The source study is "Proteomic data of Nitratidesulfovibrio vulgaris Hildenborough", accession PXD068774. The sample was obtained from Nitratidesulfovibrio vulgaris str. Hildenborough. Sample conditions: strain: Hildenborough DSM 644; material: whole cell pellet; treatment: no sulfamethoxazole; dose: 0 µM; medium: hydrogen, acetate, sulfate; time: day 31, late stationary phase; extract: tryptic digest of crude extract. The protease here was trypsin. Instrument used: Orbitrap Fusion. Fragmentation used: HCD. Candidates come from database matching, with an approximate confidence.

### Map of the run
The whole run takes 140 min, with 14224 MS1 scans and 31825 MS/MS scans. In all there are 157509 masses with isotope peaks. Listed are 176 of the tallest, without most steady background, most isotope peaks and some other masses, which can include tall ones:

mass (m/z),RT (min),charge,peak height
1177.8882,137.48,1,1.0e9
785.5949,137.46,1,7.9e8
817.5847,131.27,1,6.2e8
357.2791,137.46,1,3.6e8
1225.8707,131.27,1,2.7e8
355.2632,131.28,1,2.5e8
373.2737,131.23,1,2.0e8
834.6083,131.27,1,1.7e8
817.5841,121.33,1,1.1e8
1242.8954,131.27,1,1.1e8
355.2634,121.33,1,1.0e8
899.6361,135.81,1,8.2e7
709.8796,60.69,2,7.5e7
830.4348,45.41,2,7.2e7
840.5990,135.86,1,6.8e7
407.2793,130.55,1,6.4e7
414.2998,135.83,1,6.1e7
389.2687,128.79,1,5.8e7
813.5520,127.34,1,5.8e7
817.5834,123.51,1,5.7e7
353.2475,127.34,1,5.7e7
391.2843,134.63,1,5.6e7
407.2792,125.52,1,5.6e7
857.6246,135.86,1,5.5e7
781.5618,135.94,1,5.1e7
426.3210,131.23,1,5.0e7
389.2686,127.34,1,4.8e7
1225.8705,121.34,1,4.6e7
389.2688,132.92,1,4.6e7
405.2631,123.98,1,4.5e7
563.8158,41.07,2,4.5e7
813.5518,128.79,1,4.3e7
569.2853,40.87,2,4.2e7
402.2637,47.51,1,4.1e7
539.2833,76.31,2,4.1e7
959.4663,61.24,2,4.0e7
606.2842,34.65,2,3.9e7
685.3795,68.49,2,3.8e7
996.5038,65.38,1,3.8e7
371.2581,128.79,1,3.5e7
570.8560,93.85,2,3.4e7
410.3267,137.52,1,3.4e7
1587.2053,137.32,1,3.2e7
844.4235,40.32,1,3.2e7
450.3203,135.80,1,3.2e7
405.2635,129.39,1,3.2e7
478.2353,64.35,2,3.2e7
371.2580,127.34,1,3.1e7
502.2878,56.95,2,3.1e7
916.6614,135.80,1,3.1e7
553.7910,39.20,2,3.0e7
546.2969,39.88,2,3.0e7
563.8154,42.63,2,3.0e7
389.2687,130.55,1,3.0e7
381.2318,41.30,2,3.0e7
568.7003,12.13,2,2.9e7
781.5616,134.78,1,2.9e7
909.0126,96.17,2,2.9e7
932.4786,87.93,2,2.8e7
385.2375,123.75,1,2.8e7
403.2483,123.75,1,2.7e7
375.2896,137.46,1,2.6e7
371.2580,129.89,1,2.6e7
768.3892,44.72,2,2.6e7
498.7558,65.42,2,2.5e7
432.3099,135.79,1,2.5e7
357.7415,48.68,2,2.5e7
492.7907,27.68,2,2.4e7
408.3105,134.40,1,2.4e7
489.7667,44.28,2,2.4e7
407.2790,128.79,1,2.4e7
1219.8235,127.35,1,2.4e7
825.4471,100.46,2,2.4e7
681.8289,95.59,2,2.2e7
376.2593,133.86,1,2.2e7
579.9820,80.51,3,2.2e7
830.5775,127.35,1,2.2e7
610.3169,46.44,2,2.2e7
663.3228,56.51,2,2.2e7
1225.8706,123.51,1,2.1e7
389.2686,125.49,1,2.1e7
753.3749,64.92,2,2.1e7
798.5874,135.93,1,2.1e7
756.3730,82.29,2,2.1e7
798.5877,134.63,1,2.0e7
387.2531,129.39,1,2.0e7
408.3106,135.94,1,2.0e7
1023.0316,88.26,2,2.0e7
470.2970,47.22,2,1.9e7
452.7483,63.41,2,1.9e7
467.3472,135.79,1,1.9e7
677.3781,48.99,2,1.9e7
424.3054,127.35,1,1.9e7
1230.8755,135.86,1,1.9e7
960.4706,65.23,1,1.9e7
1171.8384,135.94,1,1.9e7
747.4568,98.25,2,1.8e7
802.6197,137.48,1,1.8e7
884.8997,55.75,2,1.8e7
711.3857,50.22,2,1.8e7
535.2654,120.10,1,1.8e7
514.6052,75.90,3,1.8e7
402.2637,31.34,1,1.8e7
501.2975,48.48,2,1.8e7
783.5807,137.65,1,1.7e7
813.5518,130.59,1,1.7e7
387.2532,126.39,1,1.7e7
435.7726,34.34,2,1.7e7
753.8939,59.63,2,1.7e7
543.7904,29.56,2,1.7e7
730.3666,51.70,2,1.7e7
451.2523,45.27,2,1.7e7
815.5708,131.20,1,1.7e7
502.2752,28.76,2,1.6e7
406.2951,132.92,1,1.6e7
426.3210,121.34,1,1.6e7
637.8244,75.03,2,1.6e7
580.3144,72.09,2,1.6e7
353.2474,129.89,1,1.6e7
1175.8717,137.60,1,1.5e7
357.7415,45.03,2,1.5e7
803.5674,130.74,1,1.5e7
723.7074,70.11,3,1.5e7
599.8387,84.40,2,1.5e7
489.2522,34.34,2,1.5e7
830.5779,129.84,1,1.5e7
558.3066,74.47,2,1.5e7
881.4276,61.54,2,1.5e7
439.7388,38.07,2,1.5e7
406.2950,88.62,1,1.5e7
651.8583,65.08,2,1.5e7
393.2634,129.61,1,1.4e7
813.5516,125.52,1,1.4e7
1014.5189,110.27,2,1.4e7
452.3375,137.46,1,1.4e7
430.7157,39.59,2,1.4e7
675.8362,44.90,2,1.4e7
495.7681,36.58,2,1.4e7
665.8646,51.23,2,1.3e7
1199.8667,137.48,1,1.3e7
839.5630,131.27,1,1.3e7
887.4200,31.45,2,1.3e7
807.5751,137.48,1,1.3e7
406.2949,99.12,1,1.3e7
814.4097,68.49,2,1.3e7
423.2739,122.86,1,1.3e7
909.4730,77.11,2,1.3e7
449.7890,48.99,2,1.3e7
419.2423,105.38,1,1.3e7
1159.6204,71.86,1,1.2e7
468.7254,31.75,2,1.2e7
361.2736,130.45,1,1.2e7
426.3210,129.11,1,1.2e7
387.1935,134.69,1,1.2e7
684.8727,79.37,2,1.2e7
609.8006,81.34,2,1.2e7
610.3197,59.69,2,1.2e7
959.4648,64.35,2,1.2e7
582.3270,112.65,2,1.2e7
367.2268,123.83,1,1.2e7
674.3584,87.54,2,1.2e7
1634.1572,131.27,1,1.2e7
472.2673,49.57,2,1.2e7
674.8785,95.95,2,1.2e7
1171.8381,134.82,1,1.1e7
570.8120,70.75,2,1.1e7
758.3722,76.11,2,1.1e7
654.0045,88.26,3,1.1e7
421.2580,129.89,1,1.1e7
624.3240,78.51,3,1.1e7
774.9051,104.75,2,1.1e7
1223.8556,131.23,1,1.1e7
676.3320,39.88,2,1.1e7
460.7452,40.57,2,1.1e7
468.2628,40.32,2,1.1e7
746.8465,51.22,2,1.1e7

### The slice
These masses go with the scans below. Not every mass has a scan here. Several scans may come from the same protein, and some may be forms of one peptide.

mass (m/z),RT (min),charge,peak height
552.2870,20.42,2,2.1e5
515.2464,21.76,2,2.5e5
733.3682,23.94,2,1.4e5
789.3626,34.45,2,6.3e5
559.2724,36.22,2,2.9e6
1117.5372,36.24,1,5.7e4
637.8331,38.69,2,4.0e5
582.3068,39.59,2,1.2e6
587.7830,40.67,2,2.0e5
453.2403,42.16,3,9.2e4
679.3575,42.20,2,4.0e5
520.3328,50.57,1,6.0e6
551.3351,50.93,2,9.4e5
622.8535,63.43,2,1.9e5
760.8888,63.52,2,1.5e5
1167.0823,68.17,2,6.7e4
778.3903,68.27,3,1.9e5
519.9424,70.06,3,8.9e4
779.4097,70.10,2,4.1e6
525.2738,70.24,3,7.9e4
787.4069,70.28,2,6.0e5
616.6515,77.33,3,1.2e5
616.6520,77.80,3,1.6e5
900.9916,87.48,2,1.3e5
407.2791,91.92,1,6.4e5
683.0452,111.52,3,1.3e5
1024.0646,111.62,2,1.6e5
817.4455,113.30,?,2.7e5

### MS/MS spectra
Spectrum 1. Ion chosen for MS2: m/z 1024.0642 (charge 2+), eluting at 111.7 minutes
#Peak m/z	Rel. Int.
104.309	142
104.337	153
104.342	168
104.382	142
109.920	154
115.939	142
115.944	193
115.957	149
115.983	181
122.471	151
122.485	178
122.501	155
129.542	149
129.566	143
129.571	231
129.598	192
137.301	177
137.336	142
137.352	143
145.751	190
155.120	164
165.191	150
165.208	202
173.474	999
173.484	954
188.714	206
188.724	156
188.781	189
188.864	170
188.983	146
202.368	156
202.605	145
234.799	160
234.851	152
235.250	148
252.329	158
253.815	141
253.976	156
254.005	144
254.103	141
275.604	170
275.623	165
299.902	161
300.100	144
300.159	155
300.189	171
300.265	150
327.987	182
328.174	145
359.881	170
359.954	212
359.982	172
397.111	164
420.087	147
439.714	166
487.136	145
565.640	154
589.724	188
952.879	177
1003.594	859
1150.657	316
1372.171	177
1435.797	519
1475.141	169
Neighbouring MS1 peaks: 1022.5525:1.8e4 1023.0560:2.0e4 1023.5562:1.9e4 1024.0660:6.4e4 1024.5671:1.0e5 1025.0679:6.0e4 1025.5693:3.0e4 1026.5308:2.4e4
Peak labels:
1003.594 → y9
1150.657 → y10
1435.797 → y13
Peptide: ISPSNIGEVFPSIYGVVLR, probability 60%; alternatively something unlisted, probability 40%
From: Uncharacterized protein (DVU_3173, Q725K0), if the peptide is right

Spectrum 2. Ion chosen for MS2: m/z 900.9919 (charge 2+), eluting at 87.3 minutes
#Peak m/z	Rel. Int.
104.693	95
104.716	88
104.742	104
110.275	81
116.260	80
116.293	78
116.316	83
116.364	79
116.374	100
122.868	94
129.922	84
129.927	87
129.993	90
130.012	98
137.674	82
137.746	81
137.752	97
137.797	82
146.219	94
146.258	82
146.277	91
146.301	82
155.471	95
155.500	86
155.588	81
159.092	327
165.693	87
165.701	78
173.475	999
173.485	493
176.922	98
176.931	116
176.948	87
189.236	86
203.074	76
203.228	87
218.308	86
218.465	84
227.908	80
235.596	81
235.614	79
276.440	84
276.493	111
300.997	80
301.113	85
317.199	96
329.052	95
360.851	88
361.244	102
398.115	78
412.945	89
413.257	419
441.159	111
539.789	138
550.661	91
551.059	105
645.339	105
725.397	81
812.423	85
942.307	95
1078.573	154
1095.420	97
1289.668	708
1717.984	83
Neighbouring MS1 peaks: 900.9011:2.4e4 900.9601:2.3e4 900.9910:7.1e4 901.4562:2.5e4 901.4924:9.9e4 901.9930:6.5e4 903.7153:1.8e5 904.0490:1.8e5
Peak labels:
159.092 → imm. W
413.257 → b3
539.789 → y10 2+
645.339 → y12 2+
725.397 → y6
1078.573 → y10
1289.668 → y12
Peptide: LLWVPNPGQAPQPLDR, probability 90%
From: DNA repair protein RecN (recN, Q728Y9)

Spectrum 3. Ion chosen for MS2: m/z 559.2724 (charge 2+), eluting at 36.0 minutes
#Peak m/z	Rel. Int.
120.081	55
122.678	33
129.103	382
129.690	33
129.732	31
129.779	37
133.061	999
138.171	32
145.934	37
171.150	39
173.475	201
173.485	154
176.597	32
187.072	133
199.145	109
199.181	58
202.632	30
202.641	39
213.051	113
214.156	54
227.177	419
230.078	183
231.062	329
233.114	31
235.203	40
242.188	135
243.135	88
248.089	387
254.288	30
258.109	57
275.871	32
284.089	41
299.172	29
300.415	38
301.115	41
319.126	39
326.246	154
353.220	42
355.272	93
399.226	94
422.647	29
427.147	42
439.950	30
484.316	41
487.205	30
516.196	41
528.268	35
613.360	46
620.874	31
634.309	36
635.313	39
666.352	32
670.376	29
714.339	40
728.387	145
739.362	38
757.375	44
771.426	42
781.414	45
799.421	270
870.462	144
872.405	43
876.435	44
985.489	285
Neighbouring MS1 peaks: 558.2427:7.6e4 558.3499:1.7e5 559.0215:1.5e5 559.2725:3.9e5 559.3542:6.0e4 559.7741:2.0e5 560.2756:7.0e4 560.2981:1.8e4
Peak labels:
133.061 → y1
187.072 → internal DA
230.078 → y2-H2O
231.062 → y2-NH3
242.188 → b2
243.135 → internal LE
248.089 → y2
258.109 → internal DAA
301.115 → y3-H2O
319.126 → y3
355.272 → b3
484.316 → b4
487.205 → internal LEED
613.360 → b5
728.387 → b6
771.426 → a7
781.414 → b7-H2O
799.421 → b7
870.462 → b8
985.489 → b9
Peptide: LKLEEDAADN, probability 99%
From: Small ribosomal subunit protein bS1 (rpsA, Q726F8)

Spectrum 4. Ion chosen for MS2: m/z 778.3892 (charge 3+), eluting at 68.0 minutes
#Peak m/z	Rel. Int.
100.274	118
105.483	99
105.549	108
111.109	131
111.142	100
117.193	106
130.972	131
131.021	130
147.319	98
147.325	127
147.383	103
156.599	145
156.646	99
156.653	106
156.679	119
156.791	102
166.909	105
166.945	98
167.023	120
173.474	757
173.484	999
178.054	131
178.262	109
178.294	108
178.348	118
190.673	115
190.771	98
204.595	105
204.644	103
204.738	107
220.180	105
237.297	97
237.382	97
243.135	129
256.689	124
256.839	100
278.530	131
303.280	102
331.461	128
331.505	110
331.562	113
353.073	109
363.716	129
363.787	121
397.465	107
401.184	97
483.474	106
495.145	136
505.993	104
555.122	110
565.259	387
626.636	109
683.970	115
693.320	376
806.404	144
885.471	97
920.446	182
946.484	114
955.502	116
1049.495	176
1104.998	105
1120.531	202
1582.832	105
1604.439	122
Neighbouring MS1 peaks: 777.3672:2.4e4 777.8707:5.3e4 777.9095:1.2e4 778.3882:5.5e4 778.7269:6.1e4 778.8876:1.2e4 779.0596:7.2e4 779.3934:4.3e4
Peak labels:
243.135 → b2
565.259 → y5
693.320 → y6
806.404 → y7
885.471 → b8
920.446 → y8
1049.495 → y9
1120.531 → y10
Peptide: LENTISNLSIQAENLQSSESR, probability 90%
From: Flagellin (DVU_1441, Q72C43)

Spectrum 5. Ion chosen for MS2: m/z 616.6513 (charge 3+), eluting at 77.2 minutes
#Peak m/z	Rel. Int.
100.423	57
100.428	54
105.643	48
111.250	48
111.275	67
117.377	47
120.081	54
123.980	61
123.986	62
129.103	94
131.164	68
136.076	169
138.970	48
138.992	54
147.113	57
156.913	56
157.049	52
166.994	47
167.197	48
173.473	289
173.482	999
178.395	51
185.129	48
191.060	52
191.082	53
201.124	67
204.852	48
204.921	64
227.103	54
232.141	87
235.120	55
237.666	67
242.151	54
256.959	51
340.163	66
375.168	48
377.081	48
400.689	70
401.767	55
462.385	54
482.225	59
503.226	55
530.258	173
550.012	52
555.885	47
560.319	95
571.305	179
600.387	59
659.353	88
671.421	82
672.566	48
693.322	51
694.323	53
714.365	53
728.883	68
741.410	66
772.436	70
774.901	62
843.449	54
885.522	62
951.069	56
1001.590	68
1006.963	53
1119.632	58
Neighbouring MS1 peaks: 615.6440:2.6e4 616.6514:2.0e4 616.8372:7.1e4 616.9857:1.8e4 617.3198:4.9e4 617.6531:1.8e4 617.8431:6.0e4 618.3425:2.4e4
Peak labels:
136.076 → imm. Y
232.141 → y2
375.168 → b3
482.225 → b8 2+
503.226 → b4
560.319 → y10 2+
659.353 → y6
728.883 → y13-NH3 2+
772.436 → y7
885.522 → y8
1119.632 → y10
Peptide: YPNQPEPHLILQADGR, probability 90%
From: Lipoprotein, putative (DVU_3125, Q726I2)

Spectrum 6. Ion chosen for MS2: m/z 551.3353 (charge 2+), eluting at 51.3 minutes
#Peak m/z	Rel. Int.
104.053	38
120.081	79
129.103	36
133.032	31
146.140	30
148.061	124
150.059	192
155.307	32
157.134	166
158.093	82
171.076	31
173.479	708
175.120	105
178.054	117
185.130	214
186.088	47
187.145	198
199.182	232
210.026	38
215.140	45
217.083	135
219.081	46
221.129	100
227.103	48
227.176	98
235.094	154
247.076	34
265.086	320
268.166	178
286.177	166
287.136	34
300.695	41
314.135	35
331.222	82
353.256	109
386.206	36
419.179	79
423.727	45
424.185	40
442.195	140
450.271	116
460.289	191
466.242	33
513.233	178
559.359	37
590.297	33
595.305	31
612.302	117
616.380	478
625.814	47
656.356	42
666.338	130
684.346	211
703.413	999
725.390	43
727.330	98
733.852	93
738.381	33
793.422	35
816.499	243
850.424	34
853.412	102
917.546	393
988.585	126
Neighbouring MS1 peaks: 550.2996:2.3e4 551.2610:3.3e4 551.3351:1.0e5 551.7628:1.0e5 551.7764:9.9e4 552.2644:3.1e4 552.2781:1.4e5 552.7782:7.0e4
Peak labels:
157.134 → a2
158.093 → y1-NH3
175.120 → y1
185.130 → b2
187.145 → internal TL-CO
215.140 → internal TL
268.166 → b3-H2O
286.177 → b3
450.271 → y9-H2O 2+
460.289 → y4
559.359 → y5
616.380 → y6
703.413 → y7
816.499 → y8
917.546 → y9
988.585 → y10
Peptide: LATLSGVAITR, probability 99%
From: Lipoprotein, putative (DVU_3125, Q726I2)

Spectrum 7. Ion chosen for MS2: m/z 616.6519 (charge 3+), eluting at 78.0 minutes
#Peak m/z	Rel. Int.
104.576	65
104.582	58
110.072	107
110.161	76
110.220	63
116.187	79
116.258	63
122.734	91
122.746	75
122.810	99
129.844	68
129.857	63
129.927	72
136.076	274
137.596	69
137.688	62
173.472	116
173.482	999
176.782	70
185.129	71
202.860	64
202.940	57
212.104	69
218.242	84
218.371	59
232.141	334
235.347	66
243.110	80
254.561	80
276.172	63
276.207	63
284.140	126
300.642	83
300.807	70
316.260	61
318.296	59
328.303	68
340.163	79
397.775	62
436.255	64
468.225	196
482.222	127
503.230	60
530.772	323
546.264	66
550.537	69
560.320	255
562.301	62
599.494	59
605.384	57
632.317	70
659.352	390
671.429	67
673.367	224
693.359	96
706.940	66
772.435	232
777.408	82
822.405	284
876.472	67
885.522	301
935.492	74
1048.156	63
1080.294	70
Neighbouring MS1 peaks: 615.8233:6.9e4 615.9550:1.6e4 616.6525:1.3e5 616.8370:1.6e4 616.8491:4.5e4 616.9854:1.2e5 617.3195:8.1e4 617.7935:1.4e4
Same precursor as scan 5. Shared peaks include scan 5's b4, b8 2+, y2, y6, y7, y8 and y10 2+.
Peak labels:
110.072 → imm. H
136.076 → imm. Y
232.141 → y2
243.110 → b2-H2O
340.163 → internal PNQ
482.222 → b8 2+
503.230 → b4
546.264 → y5
560.320 → y10 2+
562.301 → y15 3+
659.352 → y6
673.367 → y12 2+
772.435 → y7
885.522 → y8
Peptide: YPNQPEPHLILQADGR, probability 90%
From: Lipoprotein, putative (DVU_3125, Q726I2)

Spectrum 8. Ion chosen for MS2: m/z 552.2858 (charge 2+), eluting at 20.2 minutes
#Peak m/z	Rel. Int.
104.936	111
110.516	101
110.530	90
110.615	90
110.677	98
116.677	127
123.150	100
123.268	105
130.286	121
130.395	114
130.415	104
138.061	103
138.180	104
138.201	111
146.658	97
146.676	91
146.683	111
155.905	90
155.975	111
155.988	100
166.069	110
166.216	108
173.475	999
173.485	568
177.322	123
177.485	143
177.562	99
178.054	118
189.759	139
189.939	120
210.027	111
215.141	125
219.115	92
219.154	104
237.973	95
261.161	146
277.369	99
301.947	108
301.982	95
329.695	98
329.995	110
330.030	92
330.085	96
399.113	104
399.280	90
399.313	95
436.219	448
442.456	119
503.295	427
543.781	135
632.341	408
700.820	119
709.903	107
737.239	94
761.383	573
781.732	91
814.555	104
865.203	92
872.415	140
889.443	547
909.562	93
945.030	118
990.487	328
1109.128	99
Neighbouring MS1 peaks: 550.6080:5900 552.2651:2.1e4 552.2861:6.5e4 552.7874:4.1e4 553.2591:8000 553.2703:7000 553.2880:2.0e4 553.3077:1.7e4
Peak labels:
215.141 → b2
436.219 → y8-H2O 2+
503.295 → y5
543.781 → precursor-NH3 2+
632.341 → y6
761.383 → y7
872.415 → y8-NH3
889.443 → y8
990.487 → y9
Peptide: ITQEEASLGR, probability 98%
From: Uncharacterized protein (DVU_1581, Q72BQ3)

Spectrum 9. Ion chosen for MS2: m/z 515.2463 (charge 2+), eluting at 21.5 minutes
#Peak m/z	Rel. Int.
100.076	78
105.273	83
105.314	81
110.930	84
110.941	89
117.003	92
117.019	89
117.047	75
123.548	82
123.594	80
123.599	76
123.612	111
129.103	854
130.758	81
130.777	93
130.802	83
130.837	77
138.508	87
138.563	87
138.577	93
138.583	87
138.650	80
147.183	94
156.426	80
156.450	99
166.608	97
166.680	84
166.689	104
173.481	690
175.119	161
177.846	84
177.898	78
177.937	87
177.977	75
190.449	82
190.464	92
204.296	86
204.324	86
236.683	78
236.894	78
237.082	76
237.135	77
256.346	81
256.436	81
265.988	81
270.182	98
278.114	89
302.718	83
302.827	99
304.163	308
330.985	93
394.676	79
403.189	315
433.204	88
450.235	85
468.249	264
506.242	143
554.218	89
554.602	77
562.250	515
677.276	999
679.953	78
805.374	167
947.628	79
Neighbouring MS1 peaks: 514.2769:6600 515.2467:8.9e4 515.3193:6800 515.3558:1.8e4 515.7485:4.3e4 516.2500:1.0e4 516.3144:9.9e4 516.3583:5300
Peak labels:
175.119 → y1
304.163 → y2
394.676 → y6-NH3 2+
403.189 → y6 2+
433.204 → y3
450.235 → b4-H2O
468.249 → b4
506.242 → precursor-H2O 2+
562.250 → y4
677.276 → y5
805.374 → y6
Peptide: [-17.0265]-QLKDEEER, probability 99%
From: Small ribosomal subunit protein bS1 (rpsA, Q726F8)

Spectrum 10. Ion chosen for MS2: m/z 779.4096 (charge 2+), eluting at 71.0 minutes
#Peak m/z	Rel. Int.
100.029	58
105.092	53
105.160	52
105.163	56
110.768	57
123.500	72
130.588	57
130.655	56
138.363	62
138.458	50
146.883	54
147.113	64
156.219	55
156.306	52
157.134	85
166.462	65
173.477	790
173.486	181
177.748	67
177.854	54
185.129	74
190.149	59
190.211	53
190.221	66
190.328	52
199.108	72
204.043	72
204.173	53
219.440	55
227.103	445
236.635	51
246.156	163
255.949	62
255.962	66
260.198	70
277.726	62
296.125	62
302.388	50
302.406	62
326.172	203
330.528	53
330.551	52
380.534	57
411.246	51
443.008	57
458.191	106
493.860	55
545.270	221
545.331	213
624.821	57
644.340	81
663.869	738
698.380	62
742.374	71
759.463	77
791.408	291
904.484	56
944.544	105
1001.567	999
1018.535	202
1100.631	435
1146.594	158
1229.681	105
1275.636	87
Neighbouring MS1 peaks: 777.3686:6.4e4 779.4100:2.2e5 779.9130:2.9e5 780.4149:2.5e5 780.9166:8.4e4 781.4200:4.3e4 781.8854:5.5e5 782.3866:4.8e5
Peak labels:
147.113 → y1
260.198 → y2
326.172 → internal PEV
458.191 → b5
545.331 → y5
663.869 → y13 2+
698.380 → y14-H2O 2+
759.463 → y7
944.544 → y9
1001.567 → y10
1100.631 → y11
1229.681 → y12
Peptide: SGSPEVGGQTLGDILK, probability 99%
From: Small ribosomal subunit protein bS1 (rpsA, Q726F8)
Likely also present: AIVEGANLFVSPDAR (2+), giving b2 185.129, y2 246.156, y5 545.270, y6 644.340, y7 791.408, y9 1018.535, y11 1146.594, y12 1275.636

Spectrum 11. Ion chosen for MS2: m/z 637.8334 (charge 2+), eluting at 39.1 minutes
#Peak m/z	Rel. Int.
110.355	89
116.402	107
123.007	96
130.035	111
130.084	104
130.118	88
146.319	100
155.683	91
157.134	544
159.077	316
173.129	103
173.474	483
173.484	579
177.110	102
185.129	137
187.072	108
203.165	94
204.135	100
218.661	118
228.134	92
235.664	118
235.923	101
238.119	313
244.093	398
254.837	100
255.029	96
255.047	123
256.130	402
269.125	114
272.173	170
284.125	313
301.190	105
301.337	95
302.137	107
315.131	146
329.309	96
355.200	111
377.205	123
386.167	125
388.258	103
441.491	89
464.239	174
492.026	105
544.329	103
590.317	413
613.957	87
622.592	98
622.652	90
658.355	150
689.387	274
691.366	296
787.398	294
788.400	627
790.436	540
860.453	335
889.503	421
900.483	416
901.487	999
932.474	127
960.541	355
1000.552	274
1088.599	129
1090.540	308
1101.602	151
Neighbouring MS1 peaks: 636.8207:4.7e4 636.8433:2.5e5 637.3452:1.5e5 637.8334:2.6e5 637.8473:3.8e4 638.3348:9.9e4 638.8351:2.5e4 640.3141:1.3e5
Peak labels: no ion series assigned
Peptide: not identified

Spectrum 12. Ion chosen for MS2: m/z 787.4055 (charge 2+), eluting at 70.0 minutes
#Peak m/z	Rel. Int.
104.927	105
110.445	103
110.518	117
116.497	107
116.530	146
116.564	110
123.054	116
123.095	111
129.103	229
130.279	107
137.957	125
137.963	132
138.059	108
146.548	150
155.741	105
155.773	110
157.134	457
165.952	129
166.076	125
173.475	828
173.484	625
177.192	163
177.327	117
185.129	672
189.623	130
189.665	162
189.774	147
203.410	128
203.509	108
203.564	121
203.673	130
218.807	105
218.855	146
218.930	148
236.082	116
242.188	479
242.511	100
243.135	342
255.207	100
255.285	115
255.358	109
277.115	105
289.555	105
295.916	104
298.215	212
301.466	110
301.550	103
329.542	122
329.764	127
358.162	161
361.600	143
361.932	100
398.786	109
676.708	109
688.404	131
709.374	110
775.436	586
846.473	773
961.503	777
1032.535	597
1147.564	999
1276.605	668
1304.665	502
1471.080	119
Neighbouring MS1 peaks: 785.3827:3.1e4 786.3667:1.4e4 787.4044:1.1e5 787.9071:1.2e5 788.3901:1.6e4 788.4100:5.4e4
Peak labels:
157.134 → a2
185.129 → b2
243.135 → internal LE
298.215 → b3
358.162 → internal LED
688.404 → y6
775.436 → y7
846.473 → y8
961.503 → y9
1032.535 → y10
1147.564 → y11
1276.605 → y12
Peptide: ALLEDADASTLDAIR, probability 99%
From: Uncharacterized protein (DVU_1581, Q72BQ3)

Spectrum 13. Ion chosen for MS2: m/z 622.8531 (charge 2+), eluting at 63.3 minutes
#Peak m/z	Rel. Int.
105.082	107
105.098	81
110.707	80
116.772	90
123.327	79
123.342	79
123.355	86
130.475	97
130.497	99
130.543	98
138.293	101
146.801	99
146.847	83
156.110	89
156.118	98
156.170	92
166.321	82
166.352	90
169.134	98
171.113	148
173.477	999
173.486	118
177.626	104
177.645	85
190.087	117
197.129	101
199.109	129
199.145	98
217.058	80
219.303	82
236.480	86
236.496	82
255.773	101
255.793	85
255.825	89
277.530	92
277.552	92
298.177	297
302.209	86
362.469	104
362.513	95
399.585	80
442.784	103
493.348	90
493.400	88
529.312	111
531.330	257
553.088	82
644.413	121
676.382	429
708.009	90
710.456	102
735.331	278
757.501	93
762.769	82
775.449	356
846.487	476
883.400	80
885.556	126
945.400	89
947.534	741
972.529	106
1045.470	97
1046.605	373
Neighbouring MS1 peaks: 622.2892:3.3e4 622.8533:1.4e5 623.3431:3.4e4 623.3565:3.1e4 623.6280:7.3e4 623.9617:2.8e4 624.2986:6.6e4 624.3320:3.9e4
Peak labels:
171.113 → a2
199.109 → b2
298.177 → b3
529.312 → y5
676.382 → y6
775.449 → y7
846.487 → y8
947.534 → y9
1046.605 → y10
Peptide: TPVTAVFGPTVR, probability 99%
From: Heptosyltransferase family protein (DVU_1055, Q72D74)

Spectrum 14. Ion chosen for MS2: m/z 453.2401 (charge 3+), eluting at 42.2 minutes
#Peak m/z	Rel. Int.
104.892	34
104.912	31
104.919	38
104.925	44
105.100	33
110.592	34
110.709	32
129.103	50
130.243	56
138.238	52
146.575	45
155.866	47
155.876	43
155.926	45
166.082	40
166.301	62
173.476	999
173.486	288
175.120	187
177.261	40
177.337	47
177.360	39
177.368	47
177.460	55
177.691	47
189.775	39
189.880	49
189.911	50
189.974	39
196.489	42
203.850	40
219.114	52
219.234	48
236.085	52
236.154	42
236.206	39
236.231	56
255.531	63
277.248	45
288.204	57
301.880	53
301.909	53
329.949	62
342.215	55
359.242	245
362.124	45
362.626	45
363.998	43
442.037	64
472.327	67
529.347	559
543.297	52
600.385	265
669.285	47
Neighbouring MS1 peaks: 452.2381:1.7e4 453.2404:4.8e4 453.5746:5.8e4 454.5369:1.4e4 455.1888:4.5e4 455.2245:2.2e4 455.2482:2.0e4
Peak labels:
175.120 → y1
288.204 → y2
342.215 → y3-NH3
359.242 → y3
472.327 → y4
529.347 → y5
600.385 → y6
669.285 → b7-H2O
Peptide: VNTAADDAAGLAIR, probability 90%
From: Flagellin (DVU_1441, Q72C43)

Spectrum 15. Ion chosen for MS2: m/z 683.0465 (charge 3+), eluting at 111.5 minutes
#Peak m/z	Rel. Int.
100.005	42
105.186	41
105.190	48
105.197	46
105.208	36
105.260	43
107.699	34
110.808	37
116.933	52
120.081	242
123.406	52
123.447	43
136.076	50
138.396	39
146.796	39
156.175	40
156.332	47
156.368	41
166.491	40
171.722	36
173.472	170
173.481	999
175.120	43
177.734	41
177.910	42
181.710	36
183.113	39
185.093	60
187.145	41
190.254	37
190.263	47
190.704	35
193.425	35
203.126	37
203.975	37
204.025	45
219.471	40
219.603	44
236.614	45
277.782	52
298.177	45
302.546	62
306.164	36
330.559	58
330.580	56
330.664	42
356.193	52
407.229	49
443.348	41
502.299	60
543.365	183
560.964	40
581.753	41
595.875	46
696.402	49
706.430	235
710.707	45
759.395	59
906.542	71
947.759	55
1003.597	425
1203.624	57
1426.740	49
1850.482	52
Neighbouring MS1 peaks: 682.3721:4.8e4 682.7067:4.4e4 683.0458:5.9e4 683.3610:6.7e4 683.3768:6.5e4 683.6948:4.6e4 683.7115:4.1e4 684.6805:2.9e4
Peak labels:
120.081 → imm. F
136.076 → imm. Y
175.120 → y1
183.113 → b2-H2O
298.177 → b3
502.299 → y9 2+
543.365 → y5
706.430 → y6
906.542 → y8
1003.597 → y9
Peptide: ISPSNIGEVFPSIYGVVLR, probability 90%
From: Uncharacterized protein (DVU_3173, Q725K0)

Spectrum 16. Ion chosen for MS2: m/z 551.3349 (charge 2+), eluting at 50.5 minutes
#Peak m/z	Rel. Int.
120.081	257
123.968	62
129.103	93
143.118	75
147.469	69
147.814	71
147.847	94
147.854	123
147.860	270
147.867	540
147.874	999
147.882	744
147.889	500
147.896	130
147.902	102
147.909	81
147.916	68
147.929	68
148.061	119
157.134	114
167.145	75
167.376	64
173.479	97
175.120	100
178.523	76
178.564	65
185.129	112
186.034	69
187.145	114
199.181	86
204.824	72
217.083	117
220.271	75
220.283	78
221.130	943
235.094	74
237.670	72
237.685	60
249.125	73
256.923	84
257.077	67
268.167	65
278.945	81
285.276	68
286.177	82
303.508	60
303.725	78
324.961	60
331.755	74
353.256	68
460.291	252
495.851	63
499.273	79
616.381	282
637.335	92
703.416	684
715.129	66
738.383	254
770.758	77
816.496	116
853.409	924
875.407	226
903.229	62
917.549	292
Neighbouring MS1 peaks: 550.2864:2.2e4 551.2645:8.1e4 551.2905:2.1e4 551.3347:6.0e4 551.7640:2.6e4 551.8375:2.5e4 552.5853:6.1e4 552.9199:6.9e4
Same precursor as scan 6. Recurring here: that scan's b2, b3, y1, y4, y6, y7, y8 and y9.
Peak labels:
157.134 → a2
175.120 → y1
185.129 → b2
268.167 → b3-H2O
286.177 → b3
460.291 → y4
616.381 → y6
703.416 → y7
816.496 → y8
917.549 → y9
Peptide: LATLSGVAITR, probability 99%
From: Lipoprotein, putative (DVU_3125, Q726I2)

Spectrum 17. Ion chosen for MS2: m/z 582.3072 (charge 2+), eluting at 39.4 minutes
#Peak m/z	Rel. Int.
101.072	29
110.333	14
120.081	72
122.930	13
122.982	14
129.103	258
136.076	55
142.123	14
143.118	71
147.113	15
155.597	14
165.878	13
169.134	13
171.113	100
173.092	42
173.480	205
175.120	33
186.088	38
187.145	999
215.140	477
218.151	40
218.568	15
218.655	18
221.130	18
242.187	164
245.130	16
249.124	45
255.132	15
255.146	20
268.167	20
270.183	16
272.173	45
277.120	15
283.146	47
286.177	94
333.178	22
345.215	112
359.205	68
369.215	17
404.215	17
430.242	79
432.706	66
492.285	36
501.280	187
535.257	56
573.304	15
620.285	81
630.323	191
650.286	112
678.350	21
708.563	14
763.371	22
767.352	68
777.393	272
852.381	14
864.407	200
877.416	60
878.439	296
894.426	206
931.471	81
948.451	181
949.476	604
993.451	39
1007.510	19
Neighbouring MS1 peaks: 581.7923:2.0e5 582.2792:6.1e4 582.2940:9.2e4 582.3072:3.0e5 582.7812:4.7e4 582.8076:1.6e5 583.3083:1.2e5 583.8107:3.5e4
Peak labels:
120.081 → imm. F
173.092 → internal AT
175.120 → y1
187.145 → a2
215.140 → b2
221.130 → internal TF-CO
249.124 → internal TF
255.146 → y2-NH3
268.167 → b3-H2O
272.173 → y2
277.120 → internal FE
286.177 → b3
359.205 → y3
369.215 → b4-H2O
430.242 → y4
501.280 → y5
573.304 → precursor-H2O 2+
630.323 → y6
777.393 → y7
878.439 → y8
931.471 → y9-H2O
949.476 → y9
Peptide: TLATFEAASPR, probability 99%
From: Lipoprotein, putative (DVU_3125, Q726I2)
Likely also present: TLANIDMADAK (2+), giving y1 147.113, y2 218.151, y3 333.178, y4 404.215, y5 535.257, y6 650.286, y7 763.371, y8 877.416, y9 948.451

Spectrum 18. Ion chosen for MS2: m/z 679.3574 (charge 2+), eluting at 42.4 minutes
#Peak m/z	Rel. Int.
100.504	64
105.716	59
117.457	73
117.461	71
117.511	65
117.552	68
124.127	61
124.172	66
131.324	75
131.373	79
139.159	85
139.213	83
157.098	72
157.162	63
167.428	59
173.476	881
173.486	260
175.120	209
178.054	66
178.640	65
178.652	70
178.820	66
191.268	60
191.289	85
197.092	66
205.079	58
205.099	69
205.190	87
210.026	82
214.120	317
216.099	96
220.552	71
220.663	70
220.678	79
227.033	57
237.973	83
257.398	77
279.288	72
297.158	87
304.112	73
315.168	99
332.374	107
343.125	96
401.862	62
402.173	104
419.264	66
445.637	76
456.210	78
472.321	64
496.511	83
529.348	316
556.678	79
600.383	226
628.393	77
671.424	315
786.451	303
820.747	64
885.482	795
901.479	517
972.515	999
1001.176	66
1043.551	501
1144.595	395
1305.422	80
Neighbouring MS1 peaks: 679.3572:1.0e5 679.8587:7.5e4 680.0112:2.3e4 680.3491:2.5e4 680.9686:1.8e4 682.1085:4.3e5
Same neutral mass as scan 14, in a different charge state and at about the same time. Recurring here: scan 14's y1, y4, y5 and y6.
Peak labels:
175.120 → y1
197.092 → b2-NH3
214.120 → b2
216.099 → internal NT
297.158 → b3-H2O
315.168 → b3
472.321 → y4
529.348 → y5
600.383 → y6
671.424 → y7
786.451 → y8
901.479 → y9
972.515 → y10
1043.551 → y11
1144.595 → y12
Peptide: VNTAADDAAGLAIR, probability 99%
From: Flagellin (DVU_1441, Q72C43)

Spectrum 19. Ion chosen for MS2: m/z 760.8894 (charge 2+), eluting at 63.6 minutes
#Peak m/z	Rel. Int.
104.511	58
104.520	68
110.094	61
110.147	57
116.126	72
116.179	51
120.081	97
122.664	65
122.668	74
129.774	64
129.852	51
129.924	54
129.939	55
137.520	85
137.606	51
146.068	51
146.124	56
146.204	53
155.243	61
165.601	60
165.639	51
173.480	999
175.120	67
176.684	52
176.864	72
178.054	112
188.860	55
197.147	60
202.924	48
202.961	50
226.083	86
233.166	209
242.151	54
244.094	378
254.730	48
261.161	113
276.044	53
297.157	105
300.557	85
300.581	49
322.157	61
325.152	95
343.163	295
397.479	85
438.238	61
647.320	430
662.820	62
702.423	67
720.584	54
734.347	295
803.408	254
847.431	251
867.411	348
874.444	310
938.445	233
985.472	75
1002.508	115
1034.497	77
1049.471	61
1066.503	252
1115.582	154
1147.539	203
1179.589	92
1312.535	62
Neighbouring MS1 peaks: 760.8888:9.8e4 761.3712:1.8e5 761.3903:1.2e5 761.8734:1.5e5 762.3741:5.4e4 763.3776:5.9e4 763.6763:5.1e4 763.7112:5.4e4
Peak labels:
120.081 → imm. F
175.120 → y1
233.166 → a2
261.161 → b2
647.320 → y6
734.347 → y7
847.431 → y8
1147.539 → y11
Peptide: LFINDALSSQDAAR, probability 90%
From: DNA repair protein RecN (recN, Q728Y9)
Likely also present: ENVIQAGYPLDM[+15.9949]R (2+), giving b2 244.094, y2 322.157, b3 343.163, y7 867.411, y8 938.445, y9 1066.503, y10 1179.589

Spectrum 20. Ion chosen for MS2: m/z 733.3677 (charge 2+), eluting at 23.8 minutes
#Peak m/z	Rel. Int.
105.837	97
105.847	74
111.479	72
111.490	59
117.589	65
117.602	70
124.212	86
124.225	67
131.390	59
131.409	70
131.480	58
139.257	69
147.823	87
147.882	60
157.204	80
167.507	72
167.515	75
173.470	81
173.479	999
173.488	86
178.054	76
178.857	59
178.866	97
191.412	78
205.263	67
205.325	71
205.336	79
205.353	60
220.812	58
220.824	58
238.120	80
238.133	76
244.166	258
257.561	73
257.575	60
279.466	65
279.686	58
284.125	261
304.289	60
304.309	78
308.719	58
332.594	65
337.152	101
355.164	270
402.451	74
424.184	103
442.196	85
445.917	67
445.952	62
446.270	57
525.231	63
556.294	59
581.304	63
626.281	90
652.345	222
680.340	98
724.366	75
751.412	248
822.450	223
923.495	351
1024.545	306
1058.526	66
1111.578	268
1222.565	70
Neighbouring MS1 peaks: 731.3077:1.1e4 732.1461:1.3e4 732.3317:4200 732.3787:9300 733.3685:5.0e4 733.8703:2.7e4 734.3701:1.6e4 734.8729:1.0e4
Peak labels:
244.166 → y2
284.125 → b3
337.152 → b4-H2O
355.164 → b4
424.184 → b5-H2O
442.196 → b5
525.231 → b6-H2O
556.294 → y11 2+
581.304 → y5
626.281 → b7-H2O
652.345 → y6
724.366 → precursor-H2O 2+
751.412 → y7
822.450 → y8
923.495 → y9
1024.545 → y10
1111.578 → y11
1222.565 → b13
Peptide: [-17.0265]-QATASTTAVAHEAPK, probability 99%
From: Lipoprotein, putative (DVU_3125, Q726I2)

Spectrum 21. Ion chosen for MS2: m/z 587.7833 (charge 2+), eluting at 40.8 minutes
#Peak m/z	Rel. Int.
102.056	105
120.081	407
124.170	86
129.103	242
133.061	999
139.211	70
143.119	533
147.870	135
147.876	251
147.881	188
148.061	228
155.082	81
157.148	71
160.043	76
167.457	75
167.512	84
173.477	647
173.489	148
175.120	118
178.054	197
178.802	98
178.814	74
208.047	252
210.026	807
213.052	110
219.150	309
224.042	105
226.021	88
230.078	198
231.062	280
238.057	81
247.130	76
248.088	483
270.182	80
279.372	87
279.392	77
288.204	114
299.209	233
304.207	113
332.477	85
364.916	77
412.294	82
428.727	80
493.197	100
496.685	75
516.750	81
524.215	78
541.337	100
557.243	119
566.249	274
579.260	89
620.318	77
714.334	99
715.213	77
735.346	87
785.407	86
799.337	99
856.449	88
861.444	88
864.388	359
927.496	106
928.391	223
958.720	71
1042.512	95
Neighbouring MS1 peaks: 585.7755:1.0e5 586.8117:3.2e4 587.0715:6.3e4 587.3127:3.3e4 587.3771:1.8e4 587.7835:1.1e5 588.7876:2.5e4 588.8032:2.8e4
Against scan 3, the neutral mass is about 57.02 Da heavier. Shared peaks include that scan's y1 and y2. Shifted by that mass: scan 3's b2 to 299.209, b3 to 412.294, b4 to 541.337, b6 to 785.407, b7 to 856.449.
Peak labels:
102.056 → imm. E
133.061 → y1
143.119 → a1
230.078 → y2-H2O
231.062 → y2-NH3
248.088 → y2
299.209 → b2
412.294 → b3
428.727 → b7 2+
541.337 → b4
785.407 → b6
856.449 → b7
1042.512 → b9
Peptide: [+57.0215]-LKLEEDAADN, probability 55%; alternatively LK[+57.0215]LEEDAADN, probability 15%; alternatively something unlisted, probability 30%
The fragments leave the site open.
From: Small ribosomal subunit protein bS1 (rpsA, Q726F8), if the peptide is right

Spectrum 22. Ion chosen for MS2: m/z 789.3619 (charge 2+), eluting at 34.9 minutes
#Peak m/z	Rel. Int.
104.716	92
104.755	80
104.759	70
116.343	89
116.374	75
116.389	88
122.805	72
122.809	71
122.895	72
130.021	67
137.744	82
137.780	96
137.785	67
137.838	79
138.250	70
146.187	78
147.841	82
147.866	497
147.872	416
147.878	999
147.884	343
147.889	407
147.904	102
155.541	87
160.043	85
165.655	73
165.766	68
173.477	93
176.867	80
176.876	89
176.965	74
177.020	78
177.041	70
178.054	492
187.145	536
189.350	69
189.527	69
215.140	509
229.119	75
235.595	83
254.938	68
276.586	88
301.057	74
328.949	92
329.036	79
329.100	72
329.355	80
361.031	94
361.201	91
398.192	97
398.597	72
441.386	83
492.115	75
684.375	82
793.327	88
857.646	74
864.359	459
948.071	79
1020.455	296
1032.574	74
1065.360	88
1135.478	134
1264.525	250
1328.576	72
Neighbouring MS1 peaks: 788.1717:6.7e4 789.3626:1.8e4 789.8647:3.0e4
Peak labels:
187.145 → a2
215.140 → b2
793.327 → y7
864.359 → y8
1020.455 → y10
1135.478 → y11
1264.525 → y12
Peptide: TLVEDGVADSEDEKA, probability 90%
From: Uncharacterized protein (DVU_3173, Q725K0)

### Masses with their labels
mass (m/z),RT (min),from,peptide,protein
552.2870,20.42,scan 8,ITQEEASLGR,Uncharacterized protein (Q72BQ3)
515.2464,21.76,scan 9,[-17.0265]-QLKDEEER,rpsA
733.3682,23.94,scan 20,[-17.0265]-QATASTTAVAHEAPK,"Lipoprotein, putative (Q726I2)"
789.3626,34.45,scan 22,TLVEDGVADSEDEKA,Uncharacterized protein (Q725K0)
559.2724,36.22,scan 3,LKLEEDAADN,rpsA
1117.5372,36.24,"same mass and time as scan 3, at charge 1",LKLEEDAADN,rpsA
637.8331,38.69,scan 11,unlabelled,-
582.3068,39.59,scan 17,TLATFEAASPR,"Lipoprotein, putative (Q726I2)"
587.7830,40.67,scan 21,[+57.0215]-LKLEEDAADN (uncertain),"rpsA, if the peptide is right"
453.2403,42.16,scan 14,VNTAADDAAGLAIR,Flagellin (Q72C43)
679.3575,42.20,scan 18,VNTAADDAAGLAIR,Flagellin (Q72C43)
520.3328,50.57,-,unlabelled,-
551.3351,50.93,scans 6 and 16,LATLSGVAITR,"Lipoprotein, putative (Q726I2)"
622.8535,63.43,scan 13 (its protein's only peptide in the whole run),TPVTAVFGPTVR,Heptosyltransferase family protein (Q72D74) (rests on one peptide)
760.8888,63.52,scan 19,LFINDALSSQDAAR,recN
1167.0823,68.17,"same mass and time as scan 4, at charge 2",LENTISNLSIQAENLQSSESR,Flagellin (Q72C43)
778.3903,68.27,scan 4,LENTISNLSIQAENLQSSESR,Flagellin (Q72C43)
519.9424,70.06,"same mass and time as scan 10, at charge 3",SGSPEVGGQTLGDILK,rpsA
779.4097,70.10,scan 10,SGSPEVGGQTLGDILK,rpsA
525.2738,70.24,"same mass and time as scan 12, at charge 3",ALLEDADASTLDAIR,Uncharacterized protein (Q72BQ3)
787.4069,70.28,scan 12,ALLEDADASTLDAIR,Uncharacterized protein (Q72BQ3)
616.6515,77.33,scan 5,YPNQPEPHLILQADGR,"Lipoprotein, putative (Q726I2)"
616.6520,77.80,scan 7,YPNQPEPHLILQADGR,"Lipoprotein, putative (Q726I2)"
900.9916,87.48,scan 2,LLWVPNPGQAPQPLDR,recN
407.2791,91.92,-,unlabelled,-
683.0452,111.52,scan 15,ISPSNIGEVFPSIYGVVLR,Uncharacterized protein (Q725K0)
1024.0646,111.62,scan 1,ISPSNIGEVFPSIYGVVLR (uncertain),"Uncharacterized protein (Q725K0), if the peptide is right"
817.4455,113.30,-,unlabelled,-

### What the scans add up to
- Scans 2 and 19: 2 peptides of DNA repair protein RecN (recN, Q728Y9). These scans cover residues 90-103 and 398-413 of its 539 residues.
- Scans 3, 9 and 10: 3 peptides of Small ribosomal subunit protein bS1 (rpsA, Q726F8). These scans cover residues 537-544 and 552-577 of its 577 residues. Scan 21 may belong here too.
- Scans 4, 14 and 18: 2 peptides of Flagellin (DVU_1441, Q72C43). These scans cover residues 38-51 and 235-255 of its 298 residues.
- Scans 5, 6, 7, 16, 17 and 20: 4 peptides of Lipoprotein, putative (DVU_3125, Q726I2). These scans cover residues 77-91, 102-128 and 196-206 of its 206 residues.
- Scans 8 and 12: 2 peptides of Uncharacterized protein (DVU_1581, Q72BQ3). These scans cover residues 51-75 of its 116 residues.
- Scans 15 and 22: 2 peptides of Uncharacterized protein (DVU_3173, Q725K0). These scans cover residues 25-58 of its 58 residues. Scan 1 may belong here too.